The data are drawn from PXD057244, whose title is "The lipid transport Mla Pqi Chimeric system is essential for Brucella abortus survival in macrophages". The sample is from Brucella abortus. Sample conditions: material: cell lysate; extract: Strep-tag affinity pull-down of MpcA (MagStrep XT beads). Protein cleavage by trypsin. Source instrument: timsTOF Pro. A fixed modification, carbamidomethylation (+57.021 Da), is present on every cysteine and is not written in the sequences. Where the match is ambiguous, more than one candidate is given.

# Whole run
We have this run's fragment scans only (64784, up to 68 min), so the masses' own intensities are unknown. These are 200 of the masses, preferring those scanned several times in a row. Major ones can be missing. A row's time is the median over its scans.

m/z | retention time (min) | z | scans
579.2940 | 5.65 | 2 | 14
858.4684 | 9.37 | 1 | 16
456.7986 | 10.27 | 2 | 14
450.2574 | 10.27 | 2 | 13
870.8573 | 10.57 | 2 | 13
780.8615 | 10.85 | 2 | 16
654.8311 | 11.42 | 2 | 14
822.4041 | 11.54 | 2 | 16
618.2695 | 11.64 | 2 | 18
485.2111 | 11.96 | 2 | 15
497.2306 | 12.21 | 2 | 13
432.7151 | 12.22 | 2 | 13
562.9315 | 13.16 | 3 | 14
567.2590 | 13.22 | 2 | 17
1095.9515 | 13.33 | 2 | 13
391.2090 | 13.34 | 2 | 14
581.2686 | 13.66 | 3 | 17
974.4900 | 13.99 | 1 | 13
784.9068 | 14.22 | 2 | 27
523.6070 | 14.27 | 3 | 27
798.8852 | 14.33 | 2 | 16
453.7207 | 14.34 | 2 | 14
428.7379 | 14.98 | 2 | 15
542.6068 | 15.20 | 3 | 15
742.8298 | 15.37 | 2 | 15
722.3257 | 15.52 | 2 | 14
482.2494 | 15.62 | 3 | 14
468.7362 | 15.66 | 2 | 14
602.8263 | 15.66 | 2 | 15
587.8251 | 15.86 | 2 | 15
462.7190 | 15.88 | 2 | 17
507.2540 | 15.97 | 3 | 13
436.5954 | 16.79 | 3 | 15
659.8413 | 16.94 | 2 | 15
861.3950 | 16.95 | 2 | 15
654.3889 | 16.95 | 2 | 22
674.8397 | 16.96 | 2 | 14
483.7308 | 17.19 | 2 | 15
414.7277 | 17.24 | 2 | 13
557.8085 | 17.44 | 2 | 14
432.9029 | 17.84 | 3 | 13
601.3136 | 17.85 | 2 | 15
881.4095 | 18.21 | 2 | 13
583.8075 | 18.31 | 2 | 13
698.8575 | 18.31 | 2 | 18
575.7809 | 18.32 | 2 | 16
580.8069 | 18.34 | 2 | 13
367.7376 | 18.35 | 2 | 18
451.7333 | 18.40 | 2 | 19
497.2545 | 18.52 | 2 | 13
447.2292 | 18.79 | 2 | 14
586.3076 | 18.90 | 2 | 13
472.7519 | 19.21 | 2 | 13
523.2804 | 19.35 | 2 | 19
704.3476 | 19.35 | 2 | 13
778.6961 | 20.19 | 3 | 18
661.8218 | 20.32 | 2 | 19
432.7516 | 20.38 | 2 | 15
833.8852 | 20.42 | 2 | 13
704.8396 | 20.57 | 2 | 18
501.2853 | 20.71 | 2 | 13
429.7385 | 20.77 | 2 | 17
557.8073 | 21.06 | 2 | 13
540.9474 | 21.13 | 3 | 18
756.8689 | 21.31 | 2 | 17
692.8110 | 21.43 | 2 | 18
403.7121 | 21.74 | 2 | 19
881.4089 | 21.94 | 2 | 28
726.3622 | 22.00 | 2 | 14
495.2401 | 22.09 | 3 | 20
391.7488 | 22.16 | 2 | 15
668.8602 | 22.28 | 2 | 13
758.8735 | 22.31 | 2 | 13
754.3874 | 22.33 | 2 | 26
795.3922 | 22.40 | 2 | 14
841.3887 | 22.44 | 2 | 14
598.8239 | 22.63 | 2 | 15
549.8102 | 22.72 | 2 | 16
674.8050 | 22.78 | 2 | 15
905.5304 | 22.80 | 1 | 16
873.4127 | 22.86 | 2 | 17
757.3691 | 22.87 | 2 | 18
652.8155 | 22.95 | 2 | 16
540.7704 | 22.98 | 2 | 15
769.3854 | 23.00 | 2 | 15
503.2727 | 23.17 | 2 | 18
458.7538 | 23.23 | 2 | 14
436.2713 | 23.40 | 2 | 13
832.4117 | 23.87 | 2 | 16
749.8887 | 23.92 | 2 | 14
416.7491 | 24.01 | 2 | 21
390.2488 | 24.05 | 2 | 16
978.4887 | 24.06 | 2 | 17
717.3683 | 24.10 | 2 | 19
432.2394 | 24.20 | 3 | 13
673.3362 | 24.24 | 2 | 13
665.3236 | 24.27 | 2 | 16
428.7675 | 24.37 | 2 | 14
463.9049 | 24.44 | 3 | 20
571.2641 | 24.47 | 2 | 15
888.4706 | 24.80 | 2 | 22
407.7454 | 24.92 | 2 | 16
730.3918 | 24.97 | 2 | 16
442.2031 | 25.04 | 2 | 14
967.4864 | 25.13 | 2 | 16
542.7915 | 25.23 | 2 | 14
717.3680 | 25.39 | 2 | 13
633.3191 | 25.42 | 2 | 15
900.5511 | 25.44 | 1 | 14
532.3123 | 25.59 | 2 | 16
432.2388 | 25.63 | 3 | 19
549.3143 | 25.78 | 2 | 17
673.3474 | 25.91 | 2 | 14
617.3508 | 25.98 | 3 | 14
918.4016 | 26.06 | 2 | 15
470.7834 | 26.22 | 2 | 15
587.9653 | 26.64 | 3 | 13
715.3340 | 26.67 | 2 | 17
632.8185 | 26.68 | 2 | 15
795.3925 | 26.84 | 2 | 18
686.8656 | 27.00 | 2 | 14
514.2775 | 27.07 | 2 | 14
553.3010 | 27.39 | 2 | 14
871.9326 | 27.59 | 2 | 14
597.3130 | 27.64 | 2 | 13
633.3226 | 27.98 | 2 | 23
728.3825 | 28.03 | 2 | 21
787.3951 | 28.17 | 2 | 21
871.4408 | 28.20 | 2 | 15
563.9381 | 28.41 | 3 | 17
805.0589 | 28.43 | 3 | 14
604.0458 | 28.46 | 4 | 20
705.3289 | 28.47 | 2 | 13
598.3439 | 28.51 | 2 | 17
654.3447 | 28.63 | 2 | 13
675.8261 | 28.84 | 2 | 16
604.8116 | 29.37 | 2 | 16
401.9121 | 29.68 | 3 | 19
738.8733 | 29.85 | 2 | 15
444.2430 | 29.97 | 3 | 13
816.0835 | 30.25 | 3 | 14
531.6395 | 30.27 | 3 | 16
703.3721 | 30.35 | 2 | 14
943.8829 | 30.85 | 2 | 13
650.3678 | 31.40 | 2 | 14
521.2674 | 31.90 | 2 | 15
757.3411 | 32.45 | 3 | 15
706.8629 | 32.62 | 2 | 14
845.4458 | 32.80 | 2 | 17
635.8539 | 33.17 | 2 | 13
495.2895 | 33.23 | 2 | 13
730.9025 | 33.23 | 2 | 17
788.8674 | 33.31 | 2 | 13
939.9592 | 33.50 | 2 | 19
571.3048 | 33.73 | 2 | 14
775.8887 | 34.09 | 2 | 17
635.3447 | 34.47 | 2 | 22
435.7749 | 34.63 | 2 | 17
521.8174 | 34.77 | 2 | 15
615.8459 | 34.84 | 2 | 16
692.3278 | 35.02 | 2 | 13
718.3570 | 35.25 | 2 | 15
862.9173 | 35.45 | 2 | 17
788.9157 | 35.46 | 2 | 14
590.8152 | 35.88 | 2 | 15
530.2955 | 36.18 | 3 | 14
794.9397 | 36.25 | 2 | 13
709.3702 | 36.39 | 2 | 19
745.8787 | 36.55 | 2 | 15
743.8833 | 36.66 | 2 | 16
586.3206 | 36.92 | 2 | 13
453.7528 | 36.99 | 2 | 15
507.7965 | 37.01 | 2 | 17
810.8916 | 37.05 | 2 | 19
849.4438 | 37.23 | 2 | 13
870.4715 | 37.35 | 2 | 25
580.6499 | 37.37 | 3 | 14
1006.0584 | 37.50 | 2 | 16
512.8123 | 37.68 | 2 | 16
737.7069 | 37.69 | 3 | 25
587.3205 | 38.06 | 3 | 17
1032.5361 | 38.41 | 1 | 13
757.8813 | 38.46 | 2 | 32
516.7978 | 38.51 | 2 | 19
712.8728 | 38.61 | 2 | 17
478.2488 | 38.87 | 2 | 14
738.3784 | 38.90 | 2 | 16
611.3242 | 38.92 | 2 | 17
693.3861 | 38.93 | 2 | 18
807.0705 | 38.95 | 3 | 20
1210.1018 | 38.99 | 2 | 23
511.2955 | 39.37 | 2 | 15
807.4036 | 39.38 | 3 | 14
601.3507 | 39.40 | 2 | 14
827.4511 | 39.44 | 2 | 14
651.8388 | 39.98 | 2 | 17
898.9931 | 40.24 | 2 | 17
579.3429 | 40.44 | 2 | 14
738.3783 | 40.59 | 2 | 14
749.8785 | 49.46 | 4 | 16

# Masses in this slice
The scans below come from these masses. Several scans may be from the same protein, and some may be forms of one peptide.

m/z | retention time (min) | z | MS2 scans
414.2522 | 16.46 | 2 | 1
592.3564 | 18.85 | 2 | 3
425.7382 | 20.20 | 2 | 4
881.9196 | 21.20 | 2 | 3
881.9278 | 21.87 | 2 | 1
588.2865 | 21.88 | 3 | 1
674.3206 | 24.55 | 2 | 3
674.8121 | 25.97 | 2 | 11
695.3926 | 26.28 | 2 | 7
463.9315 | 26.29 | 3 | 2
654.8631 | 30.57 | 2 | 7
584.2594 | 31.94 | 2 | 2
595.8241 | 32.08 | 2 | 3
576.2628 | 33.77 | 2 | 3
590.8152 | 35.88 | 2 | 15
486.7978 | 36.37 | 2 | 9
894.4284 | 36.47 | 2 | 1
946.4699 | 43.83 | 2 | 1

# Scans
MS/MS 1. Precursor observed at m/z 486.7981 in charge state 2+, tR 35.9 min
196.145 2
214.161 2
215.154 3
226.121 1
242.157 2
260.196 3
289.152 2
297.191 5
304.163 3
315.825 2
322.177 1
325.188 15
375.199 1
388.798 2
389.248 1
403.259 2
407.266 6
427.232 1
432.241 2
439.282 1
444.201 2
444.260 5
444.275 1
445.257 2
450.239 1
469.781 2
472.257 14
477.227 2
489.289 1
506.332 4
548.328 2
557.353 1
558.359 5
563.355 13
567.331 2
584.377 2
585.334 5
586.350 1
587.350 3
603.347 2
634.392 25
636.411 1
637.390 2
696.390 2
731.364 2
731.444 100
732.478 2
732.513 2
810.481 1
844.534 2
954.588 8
Candidates:
#1 QIPAGVFLK - 99%
Assignments:
mz,ion
260.196,y2
304.163,internal-GVF
322.177,b3-NH3
325.188,internal-PAGV
407.266,y3
450.239,b5-NH3
472.257,internal-PAGVF
506.332,y4
563.355,y5
634.392,y6
731.444,y7
844.534,y8

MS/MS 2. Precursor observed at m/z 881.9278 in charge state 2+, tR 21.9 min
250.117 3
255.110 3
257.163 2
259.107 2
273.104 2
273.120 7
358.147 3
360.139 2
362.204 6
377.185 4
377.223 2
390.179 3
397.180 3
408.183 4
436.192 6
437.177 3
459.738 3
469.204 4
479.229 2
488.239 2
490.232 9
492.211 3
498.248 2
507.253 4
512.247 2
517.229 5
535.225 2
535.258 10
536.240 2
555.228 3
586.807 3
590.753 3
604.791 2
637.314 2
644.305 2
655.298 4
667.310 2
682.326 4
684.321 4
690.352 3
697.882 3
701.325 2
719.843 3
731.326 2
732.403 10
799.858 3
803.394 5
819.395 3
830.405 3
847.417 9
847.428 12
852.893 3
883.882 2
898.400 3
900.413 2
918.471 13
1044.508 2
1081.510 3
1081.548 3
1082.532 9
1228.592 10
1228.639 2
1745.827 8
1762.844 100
Candidates:
#1 ASNYVFYAN[+0.9840]GNKASQK - 90%
Assignments:
mz,ion
255.110,b3-H2O
257.163,y2-H2O
273.120,b3
362.204,y3
377.185,internal-NYV
459.738,y9++
535.258,b5
682.326,b6
701.325,b13++
732.403,y7
799.858,b15-H2O++
830.405,y8-NH3
847.428,y8
898.400,b8-H2O
918.471,y9
1081.510,y10
1228.592,y11
1762.844,p

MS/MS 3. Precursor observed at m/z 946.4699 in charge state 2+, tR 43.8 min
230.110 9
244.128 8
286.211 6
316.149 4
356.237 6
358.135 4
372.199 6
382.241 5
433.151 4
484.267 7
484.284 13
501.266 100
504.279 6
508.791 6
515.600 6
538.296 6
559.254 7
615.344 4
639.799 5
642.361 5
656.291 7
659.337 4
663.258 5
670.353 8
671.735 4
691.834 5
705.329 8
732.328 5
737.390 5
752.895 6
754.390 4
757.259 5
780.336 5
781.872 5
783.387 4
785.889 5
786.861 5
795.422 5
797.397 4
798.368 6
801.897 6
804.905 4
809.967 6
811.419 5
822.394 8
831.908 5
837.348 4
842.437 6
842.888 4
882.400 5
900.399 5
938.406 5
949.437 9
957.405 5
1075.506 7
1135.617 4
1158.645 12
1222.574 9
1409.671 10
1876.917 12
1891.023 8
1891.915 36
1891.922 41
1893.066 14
Candidates:
#1 EGALIWFDQM[+15.9949]AIPADAK - 90%
Assignments:
mz,ion
230.110,a3
316.149,y3-NH3
501.266,y5
642.361,a6
670.353,b6
1075.506,y10
1222.574,y11
1891.922,p

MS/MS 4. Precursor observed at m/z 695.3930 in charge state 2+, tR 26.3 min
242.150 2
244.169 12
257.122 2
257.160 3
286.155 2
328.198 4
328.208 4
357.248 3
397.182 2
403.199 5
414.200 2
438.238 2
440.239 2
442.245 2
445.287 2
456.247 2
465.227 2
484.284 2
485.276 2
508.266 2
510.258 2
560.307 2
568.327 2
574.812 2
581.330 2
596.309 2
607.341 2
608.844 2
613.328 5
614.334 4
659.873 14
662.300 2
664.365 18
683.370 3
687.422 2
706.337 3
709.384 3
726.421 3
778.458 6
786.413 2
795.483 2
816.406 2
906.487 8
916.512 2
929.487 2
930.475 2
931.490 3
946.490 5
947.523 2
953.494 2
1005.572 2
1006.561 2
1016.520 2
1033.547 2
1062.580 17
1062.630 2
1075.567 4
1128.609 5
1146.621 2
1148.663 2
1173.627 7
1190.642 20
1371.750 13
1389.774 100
Candidates:
#1 AKQGVEIGYSIPK - 99%
Assignments:
mz,ion
244.169,y2
257.160,internal-KQ
328.198,b3
357.248,y3
414.200,internal-QGVE
484.284,b5
508.266,b10-H2O++
596.309,b6-NH3
607.341,y5
613.328,b6
659.873,y12++
664.365,y6
709.384,b7-NH3
726.421,b7
906.487,y8
929.487,b9-NH3
946.490,b9
1005.572,y9
1016.520,b10-NH3
1033.547,b10
1062.580,y10
1128.609,b11-H2O
1146.621,b11
1173.627,y11-NH3
1190.642,y11
1389.774,p

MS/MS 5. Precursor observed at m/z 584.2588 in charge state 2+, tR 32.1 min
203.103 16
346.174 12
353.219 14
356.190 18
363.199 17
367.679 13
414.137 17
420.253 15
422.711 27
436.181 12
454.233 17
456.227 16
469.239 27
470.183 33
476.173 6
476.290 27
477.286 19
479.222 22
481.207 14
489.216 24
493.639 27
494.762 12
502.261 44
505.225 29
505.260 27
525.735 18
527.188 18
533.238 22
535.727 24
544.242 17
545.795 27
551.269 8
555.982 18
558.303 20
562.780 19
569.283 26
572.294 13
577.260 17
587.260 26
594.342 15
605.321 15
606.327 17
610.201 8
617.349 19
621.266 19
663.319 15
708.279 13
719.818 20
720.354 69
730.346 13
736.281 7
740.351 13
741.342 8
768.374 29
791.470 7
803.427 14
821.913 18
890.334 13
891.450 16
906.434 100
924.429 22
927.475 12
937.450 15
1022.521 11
Candidates:
#1 NM[+15.9949]WDEISTR - 99%
Assignments:
mz,ion
346.174,y3-NH3
363.199,y3
605.321,y5
720.354,y6
906.434,y7

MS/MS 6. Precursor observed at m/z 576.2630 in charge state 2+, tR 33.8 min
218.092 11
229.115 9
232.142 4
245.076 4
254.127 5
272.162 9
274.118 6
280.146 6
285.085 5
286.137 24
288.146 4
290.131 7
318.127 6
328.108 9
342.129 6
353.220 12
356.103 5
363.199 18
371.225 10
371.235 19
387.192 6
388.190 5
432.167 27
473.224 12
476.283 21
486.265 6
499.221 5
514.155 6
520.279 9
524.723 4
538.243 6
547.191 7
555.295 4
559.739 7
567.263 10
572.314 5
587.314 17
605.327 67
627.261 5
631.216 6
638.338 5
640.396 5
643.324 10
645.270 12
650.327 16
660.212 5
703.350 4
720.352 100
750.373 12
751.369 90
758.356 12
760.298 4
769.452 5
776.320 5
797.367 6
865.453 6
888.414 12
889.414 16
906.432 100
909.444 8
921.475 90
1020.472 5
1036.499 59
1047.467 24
Compared with scan 5, this peptide measures about 15.99 Da lighter. Shared peaks include that scan's y3, y5, y6 and y7.
Candidates:
#1 NMWDEISTR - 99%
Assignments:
mz,ion
363.199,y3
432.167,b3
476.283,y4
587.314,y5-H2O
605.327,y5
720.352,y6
888.414,y7-H2O
906.432,y7

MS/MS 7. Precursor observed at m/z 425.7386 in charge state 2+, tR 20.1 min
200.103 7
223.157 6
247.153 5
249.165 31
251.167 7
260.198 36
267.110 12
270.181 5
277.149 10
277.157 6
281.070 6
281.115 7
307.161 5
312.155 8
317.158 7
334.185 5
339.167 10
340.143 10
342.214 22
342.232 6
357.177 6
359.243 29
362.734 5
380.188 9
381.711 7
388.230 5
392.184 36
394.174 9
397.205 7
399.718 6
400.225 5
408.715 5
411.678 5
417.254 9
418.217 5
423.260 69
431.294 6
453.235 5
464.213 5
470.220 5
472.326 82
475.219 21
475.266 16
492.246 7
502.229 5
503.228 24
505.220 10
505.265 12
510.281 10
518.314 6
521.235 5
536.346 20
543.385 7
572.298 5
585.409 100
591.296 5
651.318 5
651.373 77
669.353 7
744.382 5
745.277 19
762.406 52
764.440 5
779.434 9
Candidates:
#1 AQDLYLK - 99%
Assignments:
mz,ion
200.103,b2
260.198,y2
357.177,internal-QDL
392.184,internal-DLY
423.260,y3
505.265,internal-DLYL
536.346,y4
651.373,y5
762.406,y6-NH3
779.434,y6

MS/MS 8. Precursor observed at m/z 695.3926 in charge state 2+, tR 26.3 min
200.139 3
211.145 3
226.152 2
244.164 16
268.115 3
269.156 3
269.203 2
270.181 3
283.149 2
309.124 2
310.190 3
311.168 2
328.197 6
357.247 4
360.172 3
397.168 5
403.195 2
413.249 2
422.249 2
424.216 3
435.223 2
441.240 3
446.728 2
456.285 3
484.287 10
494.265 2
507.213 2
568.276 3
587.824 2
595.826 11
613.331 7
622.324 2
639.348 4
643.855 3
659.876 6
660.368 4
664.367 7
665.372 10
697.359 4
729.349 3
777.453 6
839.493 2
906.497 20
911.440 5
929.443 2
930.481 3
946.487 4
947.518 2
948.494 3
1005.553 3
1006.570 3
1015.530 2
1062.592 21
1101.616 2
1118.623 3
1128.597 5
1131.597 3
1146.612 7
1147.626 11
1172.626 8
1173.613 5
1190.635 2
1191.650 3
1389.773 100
The same precursor as scan 4 and at about the same time. Recurring here: that scan's y2, y3, y6, y8, y9, y10, y11 and y12++.
Candidates:
#1 AKQGVEIGYSIPK - 99%
Assignments:
mz,ion
200.139,b2
211.145,internal-IP
244.164,y2
310.190,b3-H2O
311.168,b3-NH3
328.197,b3
357.247,y3
413.249,internal-KQGV
484.287,b5
595.826,y11++
613.331,b6
659.876,y12++
664.367,y6
777.453,y7
906.497,y8
946.487,b9
1005.553,y9
1015.530,b10-H2O
1062.592,y10
1118.623,a11
1128.597,b11-H2O
1146.612,b11
1172.626,y11-H2O
1173.613,y11-NH3
1190.635,y11
1389.773,p

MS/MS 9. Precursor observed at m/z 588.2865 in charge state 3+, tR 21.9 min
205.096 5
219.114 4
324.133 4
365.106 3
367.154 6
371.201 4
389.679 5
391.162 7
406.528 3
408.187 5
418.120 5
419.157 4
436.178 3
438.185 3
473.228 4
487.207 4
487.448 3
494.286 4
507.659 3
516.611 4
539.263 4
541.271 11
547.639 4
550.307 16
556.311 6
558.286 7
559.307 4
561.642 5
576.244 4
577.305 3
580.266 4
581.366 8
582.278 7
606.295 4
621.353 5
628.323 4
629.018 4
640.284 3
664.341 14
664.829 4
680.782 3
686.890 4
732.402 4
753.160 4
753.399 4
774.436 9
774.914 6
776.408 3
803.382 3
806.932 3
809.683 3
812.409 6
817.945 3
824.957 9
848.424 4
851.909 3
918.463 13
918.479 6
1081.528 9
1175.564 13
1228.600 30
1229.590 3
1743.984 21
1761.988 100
Same neutral mass as scan 2, at another charge and at about the same time. Shared peaks include scan 2's y7, y9, y10 and y11.
Candidates:
#1 ASNYVFYAN[+0.9840]GNKASQK - 80%
#2 anything else - 20%
Assignments:
mz,ion
408.187,a4
419.157,b4-NH3
436.178,b4
541.271,y10++
582.278,p-H2O+++
606.295,y11-NH3++
664.341,y12++
732.402,y7
918.463,y9
1081.528,y10
1228.600,y11

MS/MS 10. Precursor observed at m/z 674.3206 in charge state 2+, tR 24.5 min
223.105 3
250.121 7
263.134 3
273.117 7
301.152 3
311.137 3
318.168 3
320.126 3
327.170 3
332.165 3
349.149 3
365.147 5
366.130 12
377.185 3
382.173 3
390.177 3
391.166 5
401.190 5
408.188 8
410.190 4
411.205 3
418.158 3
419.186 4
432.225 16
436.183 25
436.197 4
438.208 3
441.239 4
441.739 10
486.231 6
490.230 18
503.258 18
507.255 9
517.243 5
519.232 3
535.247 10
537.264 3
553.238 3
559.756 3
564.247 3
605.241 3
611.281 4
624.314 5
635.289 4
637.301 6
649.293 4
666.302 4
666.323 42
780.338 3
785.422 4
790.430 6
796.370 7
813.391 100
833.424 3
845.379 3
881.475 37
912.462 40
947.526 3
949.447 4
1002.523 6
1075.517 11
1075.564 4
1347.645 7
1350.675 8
Against scan 2, the neutral mass is about 415.21 Da lighter. Shared peaks include that scan's b3 and b5. Shifted by that mass: that scan's y8 to 432.225 (y4 here), y9 to 503.258 (y5 here), y11 to 813.391 (y7 here).
Candidates:
#1 ASNYVFYANGNK - 99%
Assignments:
mz,ion
273.117,b3
301.152,y3-NH3
311.137,internal-FY
349.149,internal-YAN
365.147,internal-SNY
377.185,internal-NYV
408.188,a4
432.225,y4
436.183,b4
486.231,y5-NH3
503.258,y5
507.255,a5
517.243,b5-H2O
535.247,b5
649.293,y6-NH3
666.323,y6
796.370,y7-NH3
813.391,y7
845.379,b7
912.462,y8
1075.517,y9

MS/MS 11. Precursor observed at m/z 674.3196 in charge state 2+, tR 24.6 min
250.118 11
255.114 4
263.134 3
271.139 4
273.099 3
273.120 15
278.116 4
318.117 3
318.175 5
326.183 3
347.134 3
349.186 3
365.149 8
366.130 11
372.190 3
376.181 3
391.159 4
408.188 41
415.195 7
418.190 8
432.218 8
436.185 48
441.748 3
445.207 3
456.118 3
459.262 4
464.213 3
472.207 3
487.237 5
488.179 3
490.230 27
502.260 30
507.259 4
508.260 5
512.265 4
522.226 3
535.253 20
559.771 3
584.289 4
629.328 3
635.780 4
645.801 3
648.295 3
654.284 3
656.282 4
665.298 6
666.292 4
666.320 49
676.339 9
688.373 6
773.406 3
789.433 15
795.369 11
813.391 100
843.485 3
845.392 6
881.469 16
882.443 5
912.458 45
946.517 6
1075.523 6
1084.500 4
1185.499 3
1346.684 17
The same precursor as scan 10 and at about the same time. The peaks in common include scan 10's b4, b5, b7, y4, y6, y7, y8 and y9.
Candidates:
#1 ASNYVFYANGNK - 99%
Assignments:
mz,ion
250.118,internal-NY-CO
273.120,b3
278.116,internal-NY
318.175,y3
347.134,internal-SNY-H2O
365.149,internal-SNY
408.188,a4
415.195,y4-NH3
432.218,y4
436.185,b4
464.213,internal-SNYV
507.259,a5
535.253,b5
665.298,b6-NH3
666.320,y6
813.391,y7
845.392,b7
912.458,y8
1075.523,y9

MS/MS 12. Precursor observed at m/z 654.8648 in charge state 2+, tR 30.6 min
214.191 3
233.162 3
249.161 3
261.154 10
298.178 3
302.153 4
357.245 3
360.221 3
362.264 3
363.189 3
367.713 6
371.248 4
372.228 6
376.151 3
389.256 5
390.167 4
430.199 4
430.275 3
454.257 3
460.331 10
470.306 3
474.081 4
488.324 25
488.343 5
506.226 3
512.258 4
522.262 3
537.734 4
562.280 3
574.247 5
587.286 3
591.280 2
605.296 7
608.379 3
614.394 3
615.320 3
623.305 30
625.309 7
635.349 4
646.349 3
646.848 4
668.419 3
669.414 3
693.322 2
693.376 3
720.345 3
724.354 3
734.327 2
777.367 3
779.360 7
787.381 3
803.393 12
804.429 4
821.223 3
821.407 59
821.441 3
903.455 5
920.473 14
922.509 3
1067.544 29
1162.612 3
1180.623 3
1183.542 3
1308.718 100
Candidates:
#1 KLFVPTPYDTK - 99%
Assignments:
mz,ion
214.191,a2
298.178,internal-VPT
363.189,y3
371.248,b3-H2O
372.228,b3-NH3
376.151,internal-PYD
389.256,b3
460.331,a4
488.324,b4
605.296,y5-H2O
623.305,y5
646.349,p-NH3++
646.848,p-NH3++ 13C
668.419,b6-H2O
724.354,y6
803.393,y7-H2O
821.407,y7
903.455,y8-NH3
920.473,y8
1067.544,y9
1162.612,b10
1180.623,y10
1308.718,p

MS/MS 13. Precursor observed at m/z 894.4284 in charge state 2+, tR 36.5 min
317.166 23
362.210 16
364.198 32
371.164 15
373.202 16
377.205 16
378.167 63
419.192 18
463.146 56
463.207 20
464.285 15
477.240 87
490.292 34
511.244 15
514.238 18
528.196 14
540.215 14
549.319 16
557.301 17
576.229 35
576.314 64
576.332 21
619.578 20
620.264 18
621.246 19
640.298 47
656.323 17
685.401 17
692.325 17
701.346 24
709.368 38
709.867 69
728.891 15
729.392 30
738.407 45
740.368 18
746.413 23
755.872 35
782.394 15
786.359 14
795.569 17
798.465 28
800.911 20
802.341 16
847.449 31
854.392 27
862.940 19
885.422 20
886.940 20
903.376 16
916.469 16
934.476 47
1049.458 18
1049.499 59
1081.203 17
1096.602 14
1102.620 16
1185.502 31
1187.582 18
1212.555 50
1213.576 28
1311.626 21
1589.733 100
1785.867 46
Candidates:
#1 VVYDVYDSN[+0.9840]EILETK - 95%
Assignments:
mz,ion
362.210,b3
377.205,y3
378.167,internal-VYD
477.240,b4
490.292,y4
576.314,b5
656.323,y11++
786.359,y13-H2O++
847.449,y7
854.392,b7
885.422,p-H2O++
916.469,y8-H2O
934.476,y8
1049.499,y9
1185.502,b10
1212.555,y10
1311.626,y11
1589.733,y13

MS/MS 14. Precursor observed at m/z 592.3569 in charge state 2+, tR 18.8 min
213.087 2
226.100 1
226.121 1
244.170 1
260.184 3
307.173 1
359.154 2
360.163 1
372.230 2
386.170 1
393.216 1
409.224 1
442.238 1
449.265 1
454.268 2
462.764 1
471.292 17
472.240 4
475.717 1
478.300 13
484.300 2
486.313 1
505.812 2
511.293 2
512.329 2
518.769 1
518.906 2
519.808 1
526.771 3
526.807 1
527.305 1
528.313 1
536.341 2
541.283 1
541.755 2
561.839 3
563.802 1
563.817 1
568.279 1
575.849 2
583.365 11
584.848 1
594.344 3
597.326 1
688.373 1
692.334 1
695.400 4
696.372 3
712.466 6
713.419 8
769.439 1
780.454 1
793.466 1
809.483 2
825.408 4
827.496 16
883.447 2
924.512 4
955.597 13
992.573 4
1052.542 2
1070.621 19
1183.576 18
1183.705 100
Candidates:
#1 LDKDKLPNLK - 99%
Assignments:
mz,ion
359.154,internal-DKD
454.268,y4-NH3
462.764,b8++
471.292,y4
472.240,b4
478.300,y8++
526.807,y9-H2O++
527.305,y9-NH3++
695.400,b6-H2O
712.466,y6
713.419,b6
809.483,y7-H2O
827.496,y7
924.512,b8
955.597,y8
1070.621,y9
1183.705,p

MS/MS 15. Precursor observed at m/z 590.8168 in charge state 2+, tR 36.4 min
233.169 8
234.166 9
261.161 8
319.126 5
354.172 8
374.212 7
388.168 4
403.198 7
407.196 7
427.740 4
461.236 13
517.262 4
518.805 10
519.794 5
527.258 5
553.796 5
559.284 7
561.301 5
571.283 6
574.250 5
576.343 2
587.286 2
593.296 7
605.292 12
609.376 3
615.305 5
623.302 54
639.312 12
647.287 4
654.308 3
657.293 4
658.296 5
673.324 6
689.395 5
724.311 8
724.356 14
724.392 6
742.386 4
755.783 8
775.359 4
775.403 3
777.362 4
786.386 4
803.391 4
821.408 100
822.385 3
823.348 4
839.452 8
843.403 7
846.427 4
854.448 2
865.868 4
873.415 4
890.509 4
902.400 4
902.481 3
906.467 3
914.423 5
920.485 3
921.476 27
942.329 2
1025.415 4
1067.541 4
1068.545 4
Against scan 12, this peptide measures about 128.10 Da lighter. Recurring here: that scan's y5, y6, y7, y8 and y9. Shifted by that mass: that scan's b3 to 261.161 (b2 here).
Candidates:
#1 LFVPTPYDTK - 99%
Assignments:
mz,ion
233.169,a2
261.161,b2
354.172,y6-NH3++
574.250,internal-PTPYD
605.292,y5-H2O
623.302,y5
724.356,y6
803.391,y7-H2O
821.408,y7
920.485,y8
1067.541,y9
1068.545,y9 13C

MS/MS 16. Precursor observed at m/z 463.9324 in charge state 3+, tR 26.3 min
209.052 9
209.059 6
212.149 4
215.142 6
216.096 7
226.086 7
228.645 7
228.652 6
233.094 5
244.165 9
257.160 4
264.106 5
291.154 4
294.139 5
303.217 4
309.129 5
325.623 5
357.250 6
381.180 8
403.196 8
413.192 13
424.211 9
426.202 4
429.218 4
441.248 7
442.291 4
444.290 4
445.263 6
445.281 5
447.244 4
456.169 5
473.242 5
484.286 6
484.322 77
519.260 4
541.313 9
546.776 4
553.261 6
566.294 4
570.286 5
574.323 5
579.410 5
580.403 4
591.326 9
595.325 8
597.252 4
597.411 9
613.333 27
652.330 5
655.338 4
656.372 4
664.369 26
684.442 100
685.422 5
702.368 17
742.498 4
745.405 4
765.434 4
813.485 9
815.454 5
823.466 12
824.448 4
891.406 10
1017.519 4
Same neutral mass as scan 4, at another charge and at about the same time. Recurring here: that scan's b5, b6, y2, y3 and y6.
Candidates:
#1 AKQGVEIGYSIPK - 99%
Assignments:
mz,ion
244.165,y2
357.250,y3
444.290,y4
484.286,b5
595.325,b6-H2O
613.333,b6
664.369,y6
765.434,b8-H2O
Apparently also in the isolation window: NESIPVIR (2+), giving y4 484.322, y5 597.411, y6 684.442, y7 813.485

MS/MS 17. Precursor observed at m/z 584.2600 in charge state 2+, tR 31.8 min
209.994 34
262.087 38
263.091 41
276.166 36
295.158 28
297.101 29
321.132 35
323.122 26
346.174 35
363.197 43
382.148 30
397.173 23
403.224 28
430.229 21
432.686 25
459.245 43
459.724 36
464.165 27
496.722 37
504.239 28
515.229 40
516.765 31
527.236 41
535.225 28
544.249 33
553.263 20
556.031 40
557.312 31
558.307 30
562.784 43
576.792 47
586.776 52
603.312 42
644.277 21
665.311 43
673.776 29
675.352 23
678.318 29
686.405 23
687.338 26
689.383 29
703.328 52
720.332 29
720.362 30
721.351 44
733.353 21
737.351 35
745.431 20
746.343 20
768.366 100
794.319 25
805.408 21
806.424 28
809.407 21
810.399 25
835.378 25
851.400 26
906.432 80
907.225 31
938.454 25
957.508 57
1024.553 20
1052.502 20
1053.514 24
The same precursor as scan 5 and at about the same time. The peaks in common include scan 5's y3, y6 and y7.
Candidates:
#1 NM[+15.9949]WDEISTR - 99%
Assignments:
mz,ion
262.087,b2
276.166,y2
346.174,y3-NH3
363.197,y3
527.236,y8++
703.328,y6-NH3
720.362,y6
906.432,y7

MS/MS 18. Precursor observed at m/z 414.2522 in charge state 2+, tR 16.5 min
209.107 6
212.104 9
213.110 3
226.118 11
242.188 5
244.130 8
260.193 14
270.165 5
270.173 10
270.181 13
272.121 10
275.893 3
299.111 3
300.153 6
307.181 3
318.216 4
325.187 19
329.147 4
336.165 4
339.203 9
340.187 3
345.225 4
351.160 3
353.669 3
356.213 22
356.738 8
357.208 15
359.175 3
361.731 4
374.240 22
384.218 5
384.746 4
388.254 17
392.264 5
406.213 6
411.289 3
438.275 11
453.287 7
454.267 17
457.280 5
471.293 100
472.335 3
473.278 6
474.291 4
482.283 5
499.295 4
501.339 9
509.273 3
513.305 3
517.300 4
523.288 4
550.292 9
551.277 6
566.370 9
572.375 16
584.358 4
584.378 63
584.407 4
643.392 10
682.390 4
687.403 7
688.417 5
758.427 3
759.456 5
Candidates:
#1 DKLPNLK - 99%
Assignments:
mz,ion
212.104,internal-PN
226.118,b2-H2O
242.188,y2-H2O
244.130,b2
260.193,y2
325.187,internal-LPN
339.203,b3-H2O
340.187,b3-NH3
356.738,y6++
357.208,b3
374.240,y3
454.267,b4
471.293,y4
550.292,b5-H2O
551.277,b5-NH3
584.378,y5

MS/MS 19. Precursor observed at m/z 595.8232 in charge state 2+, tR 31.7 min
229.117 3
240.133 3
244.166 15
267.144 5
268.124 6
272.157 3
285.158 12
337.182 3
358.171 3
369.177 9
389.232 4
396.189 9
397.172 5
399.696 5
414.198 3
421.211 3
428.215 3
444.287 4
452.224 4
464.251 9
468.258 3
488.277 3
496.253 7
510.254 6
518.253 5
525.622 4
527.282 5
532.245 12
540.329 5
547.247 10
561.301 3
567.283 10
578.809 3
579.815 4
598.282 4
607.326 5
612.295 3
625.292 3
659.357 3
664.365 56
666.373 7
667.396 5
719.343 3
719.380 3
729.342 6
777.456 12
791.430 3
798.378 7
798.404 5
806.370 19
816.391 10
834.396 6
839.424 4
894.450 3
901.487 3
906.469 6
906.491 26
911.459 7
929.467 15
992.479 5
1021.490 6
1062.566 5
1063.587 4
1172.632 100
Compared with scan 8, this peptide measures about 199.14 Da lighter. Shared peaks include that scan's y2, y6, y7 and y8. Shifted by that mass: that scan's b6 to 414.198 (b4 here).
Candidates:
#1 QGVEIGYSIPK - 99%
Assignments:
mz,ion
244.166,y2
267.144,b3-H2O
285.158,b3
389.232,y7++
396.189,b4-H2O
397.172,b4-NH3
414.198,b4
421.211,internal-IGYS
444.287,y4
510.254,b5-NH3
527.282,b5
567.283,b6-NH3
664.365,y6
777.456,y7
816.391,b8-H2O
834.396,b8
906.491,y8
929.467,b9-H2O
1062.566,y10

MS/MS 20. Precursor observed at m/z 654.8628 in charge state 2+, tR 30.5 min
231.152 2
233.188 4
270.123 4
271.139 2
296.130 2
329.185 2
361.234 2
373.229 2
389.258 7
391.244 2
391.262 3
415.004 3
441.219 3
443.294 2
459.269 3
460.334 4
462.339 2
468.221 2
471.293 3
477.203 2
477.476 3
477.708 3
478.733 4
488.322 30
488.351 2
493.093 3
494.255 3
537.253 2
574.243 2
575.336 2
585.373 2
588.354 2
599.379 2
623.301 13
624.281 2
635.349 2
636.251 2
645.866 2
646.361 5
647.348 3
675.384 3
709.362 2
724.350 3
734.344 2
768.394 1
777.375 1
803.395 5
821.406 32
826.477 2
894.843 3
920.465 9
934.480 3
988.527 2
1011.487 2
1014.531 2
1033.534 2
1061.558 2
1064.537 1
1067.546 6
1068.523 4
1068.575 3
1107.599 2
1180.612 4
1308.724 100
The same precursor as scan 12 and at about the same time. The peaks in common include that scan's b3, b4, y5, y6, y7, y8, y9 and y10.
Candidates:
#1 KLFVPTPYDTK - 99%
Assignments:
mz,ion
389.258,b3
471.293,b4-NH3
488.322,b4
585.373,b5
623.301,y5
645.866,p-H2O++
646.361,p-NH3++
724.350,y6
803.395,y7-H2O
821.406,y7
920.465,y8
1061.558,b9
1067.546,y9
1180.612,y10
1308.724,p

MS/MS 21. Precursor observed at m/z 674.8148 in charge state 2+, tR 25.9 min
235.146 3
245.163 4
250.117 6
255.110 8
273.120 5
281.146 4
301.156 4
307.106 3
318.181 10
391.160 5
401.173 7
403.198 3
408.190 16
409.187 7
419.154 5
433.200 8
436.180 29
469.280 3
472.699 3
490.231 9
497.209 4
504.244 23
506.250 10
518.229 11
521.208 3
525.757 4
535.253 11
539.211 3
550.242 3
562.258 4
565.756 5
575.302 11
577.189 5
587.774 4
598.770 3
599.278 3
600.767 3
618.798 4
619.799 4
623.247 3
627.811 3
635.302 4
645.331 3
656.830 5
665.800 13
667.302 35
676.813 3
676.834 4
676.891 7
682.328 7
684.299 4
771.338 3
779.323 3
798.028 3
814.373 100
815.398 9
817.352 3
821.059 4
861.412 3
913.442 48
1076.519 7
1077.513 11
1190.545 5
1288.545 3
Against scan 10, the neutral mass is about 0.99 Da heavier. The peaks in common include that scan's b3, b4 and b5. Shifted by that mass: that scan's y5 to 504.244, y6 to 667.302, y7 to 814.373, y8 to 913.442, y9 to 1076.519.
Candidates:
#1 ASNYVFYAN[+0.9840]GNK - 98%
Assignments:
mz,ion
255.110,b3-H2O
273.120,b3
301.156,y3-NH3
318.181,y3
408.190,a4
419.154,b4-NH3
433.200,y4
436.180,b4
504.244,y5
518.229,b5-NH3
535.253,b5
665.800,p-H2O++
667.302,y6
682.328,b6
814.373,y7
913.442,y8
1076.519,y9
1190.545,y10

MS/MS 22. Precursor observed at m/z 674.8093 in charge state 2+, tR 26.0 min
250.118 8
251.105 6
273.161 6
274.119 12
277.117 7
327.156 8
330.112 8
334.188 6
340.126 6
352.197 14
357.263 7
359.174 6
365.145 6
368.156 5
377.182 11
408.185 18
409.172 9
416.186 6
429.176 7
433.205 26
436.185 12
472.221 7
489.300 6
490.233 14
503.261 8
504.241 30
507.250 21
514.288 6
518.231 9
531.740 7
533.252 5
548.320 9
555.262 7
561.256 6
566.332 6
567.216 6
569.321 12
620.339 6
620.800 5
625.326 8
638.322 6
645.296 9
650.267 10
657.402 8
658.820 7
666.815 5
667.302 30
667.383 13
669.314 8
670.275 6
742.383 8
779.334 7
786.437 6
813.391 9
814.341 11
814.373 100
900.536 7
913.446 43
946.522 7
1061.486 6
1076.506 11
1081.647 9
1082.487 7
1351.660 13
The same precursor as scan 21 and at about the same time. The peaks in common include that scan's b4, y4, y5, y6, y7, y8 and y9.
Candidates:
#1 ASNYVFYAN[+0.9840]GNK - 60%
#2 ASNYVFYANGN[+0.9840]K - 35%
The peaks do not settle the modification site.
Assignments (best match):
mz,ion
365.145,internal-SNY
377.182,internal-NYV
408.185,a4
433.205,y4
436.185,b4
504.241,y5
518.231,b5-NH3
667.302,y6
814.373,y7
913.446,y8
1076.506,y9

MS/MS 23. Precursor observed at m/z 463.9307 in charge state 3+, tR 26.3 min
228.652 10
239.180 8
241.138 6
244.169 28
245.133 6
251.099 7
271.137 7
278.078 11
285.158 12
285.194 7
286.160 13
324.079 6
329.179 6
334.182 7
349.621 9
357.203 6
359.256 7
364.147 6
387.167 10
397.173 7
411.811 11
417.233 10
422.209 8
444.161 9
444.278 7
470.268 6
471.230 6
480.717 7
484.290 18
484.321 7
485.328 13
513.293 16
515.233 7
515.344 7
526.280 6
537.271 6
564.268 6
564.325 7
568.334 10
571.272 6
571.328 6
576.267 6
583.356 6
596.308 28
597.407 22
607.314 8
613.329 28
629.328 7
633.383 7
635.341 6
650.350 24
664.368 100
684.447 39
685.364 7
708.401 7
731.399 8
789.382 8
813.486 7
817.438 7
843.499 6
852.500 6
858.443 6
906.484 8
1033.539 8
Same neutral mass as scan 8, in a different charge state and at about the same time. Recurring here: that scan's b5, b6, y2, y6 and y8.
Candidates:
#1 AKQGVEIGYSIPK - 99%
Assignments:
mz,ion
244.169,y2
285.158,internal-QGV
444.278,y4
484.290,b5
596.308,b6-NH3
613.329,b6
664.368,y6
708.401,b7-H2O
906.484,y8
1033.539,b10

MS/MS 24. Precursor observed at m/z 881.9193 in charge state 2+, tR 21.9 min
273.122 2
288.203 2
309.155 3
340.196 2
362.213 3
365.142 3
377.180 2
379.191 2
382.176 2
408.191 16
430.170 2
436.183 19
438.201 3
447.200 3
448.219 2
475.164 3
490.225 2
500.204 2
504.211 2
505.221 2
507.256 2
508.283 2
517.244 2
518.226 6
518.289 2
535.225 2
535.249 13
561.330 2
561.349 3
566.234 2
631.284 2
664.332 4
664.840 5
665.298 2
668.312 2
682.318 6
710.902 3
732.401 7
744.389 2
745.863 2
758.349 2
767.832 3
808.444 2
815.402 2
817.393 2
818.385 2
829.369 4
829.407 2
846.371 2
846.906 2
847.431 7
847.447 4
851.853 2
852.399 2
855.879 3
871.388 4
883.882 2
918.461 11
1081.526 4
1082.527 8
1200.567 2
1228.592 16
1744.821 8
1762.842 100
Same precursor as scan 2 and at about the same time. Recurring here: that scan's b3, b5, b6, y7, y8, y9, y10 and y11.
Candidates:
#1 ASNYVFYAN[+0.9840]GNKASQK - 98%
Assignments:
mz,ion
273.122,b3
365.142,internal-SNY
377.180,internal-NYV
382.176,internal-FYA
436.183,b4
507.256,a5
517.244,b5-H2O
518.226,b5-NH3
535.249,b5
561.330,y5
664.332,y12++
665.298,b6-NH3
682.318,b6
732.401,y7
745.863,y13++
829.407,y8-H2O
847.431,y8
918.461,y9
1081.526,y10
1228.592,y11
1762.842,p

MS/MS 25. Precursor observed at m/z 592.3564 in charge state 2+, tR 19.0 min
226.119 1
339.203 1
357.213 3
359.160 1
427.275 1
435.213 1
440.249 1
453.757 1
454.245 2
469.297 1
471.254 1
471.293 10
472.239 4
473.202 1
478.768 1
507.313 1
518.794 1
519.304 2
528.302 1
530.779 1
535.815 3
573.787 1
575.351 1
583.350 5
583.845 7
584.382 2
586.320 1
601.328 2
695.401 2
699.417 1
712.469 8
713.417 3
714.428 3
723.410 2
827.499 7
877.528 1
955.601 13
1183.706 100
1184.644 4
Same precursor as scan 14 and at about the same time. Shared peaks include scan 14's b4, b6, y4, y6, y7 and y8.
Candidates:
#1 LDKDKLPNLK - 99%
Assignments:
mz,ion
339.203,b3-H2O
357.213,b3
453.757,b8-H2O++
454.245,b8-NH3++
469.297,y8-H2O++
471.293,y4
472.239,b4
519.304,b9++
535.815,y9++
583.350,p-H2O++
583.845,p-NH3++
584.382,y5
695.401,b6-H2O
712.469,y6
713.417,b6
827.499,y7
955.601,y8
1183.706,p

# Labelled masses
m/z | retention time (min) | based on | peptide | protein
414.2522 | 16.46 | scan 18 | DKLPNLK | Putrescine-binding periplasmic protein (Q57BR1)
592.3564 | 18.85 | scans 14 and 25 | LDKDKLPNLK | Putrescine-binding periplasmic protein (Q57BR1)
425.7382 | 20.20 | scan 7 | AQDLYLK | Putrescine-binding periplasmic protein (Q57BR1)
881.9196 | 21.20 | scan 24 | ASNYVFYAN[+0.9840]GNKASQK | Putrescine-binding periplasmic protein (Q57BR1)
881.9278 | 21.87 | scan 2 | ASNYVFYAN[+0.9840]GNKASQK | Putrescine-binding periplasmic protein (Q57BR1)
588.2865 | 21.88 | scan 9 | ASNYVFYAN[+0.9840]GNKASQK (uncertain) | Putrescine-binding periplasmic protein (Q57BR1), if the peptide is right
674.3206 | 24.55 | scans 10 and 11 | ASNYVFYANGNK | Putrescine-binding periplasmic protein (Q57BR1)
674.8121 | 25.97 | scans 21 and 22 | ASNYVFYAN[+0.9840]GNK | Putrescine-binding periplasmic protein (Q57BR1)
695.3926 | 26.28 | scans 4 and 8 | AKQGVEIGYSIPK | Putrescine-binding periplasmic protein (Q57BR1)
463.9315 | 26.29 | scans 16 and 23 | AKQGVEIGYSIPK | Putrescine-binding periplasmic protein (Q57BR1)
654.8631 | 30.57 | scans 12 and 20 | KLFVPTPYDTK | Putrescine-binding periplasmic protein (Q57BR1)
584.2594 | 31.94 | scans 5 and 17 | NM[+15.9949]WDEISTR | Putrescine-binding periplasmic protein (Q57BR1)
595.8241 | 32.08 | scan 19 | QGVEIGYSIPK | Putrescine-binding periplasmic protein (Q57BR1)
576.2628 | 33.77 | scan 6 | NMWDEISTR | Putrescine-binding periplasmic protein (Q57BR1)
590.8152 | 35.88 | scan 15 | LFVPTPYDTK | Putrescine-binding periplasmic protein (Q57BR1)
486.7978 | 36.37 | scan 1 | QIPAGVFLK | Putrescine-binding periplasmic protein (Q57BR1)
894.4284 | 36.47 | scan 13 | VVYDVYDSN[+0.9840]EILETK | Putrescine-binding periplasmic protein (Q57BR1)
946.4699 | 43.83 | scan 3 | EGALIWFDQM[+15.9949]AIPADAK | Putrescine-binding periplasmic protein (Q57BR1)

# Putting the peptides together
- Scans 1, 2, 3, 4, 5, 6, 7, 8, 10, 11, 12, 13, 14, 15, 16, 17, 18, 19, 20, 21, 22, 23, 24 and 25: 13 peptides of Putrescine-binding periplasmic protein (BruAb1_1599, Q57BR1). These scans cover residues 56-70, 91-118, 207-213, 255-284, 305-320 and 341-351 of its 367 residues. Scan 9 may belong here too.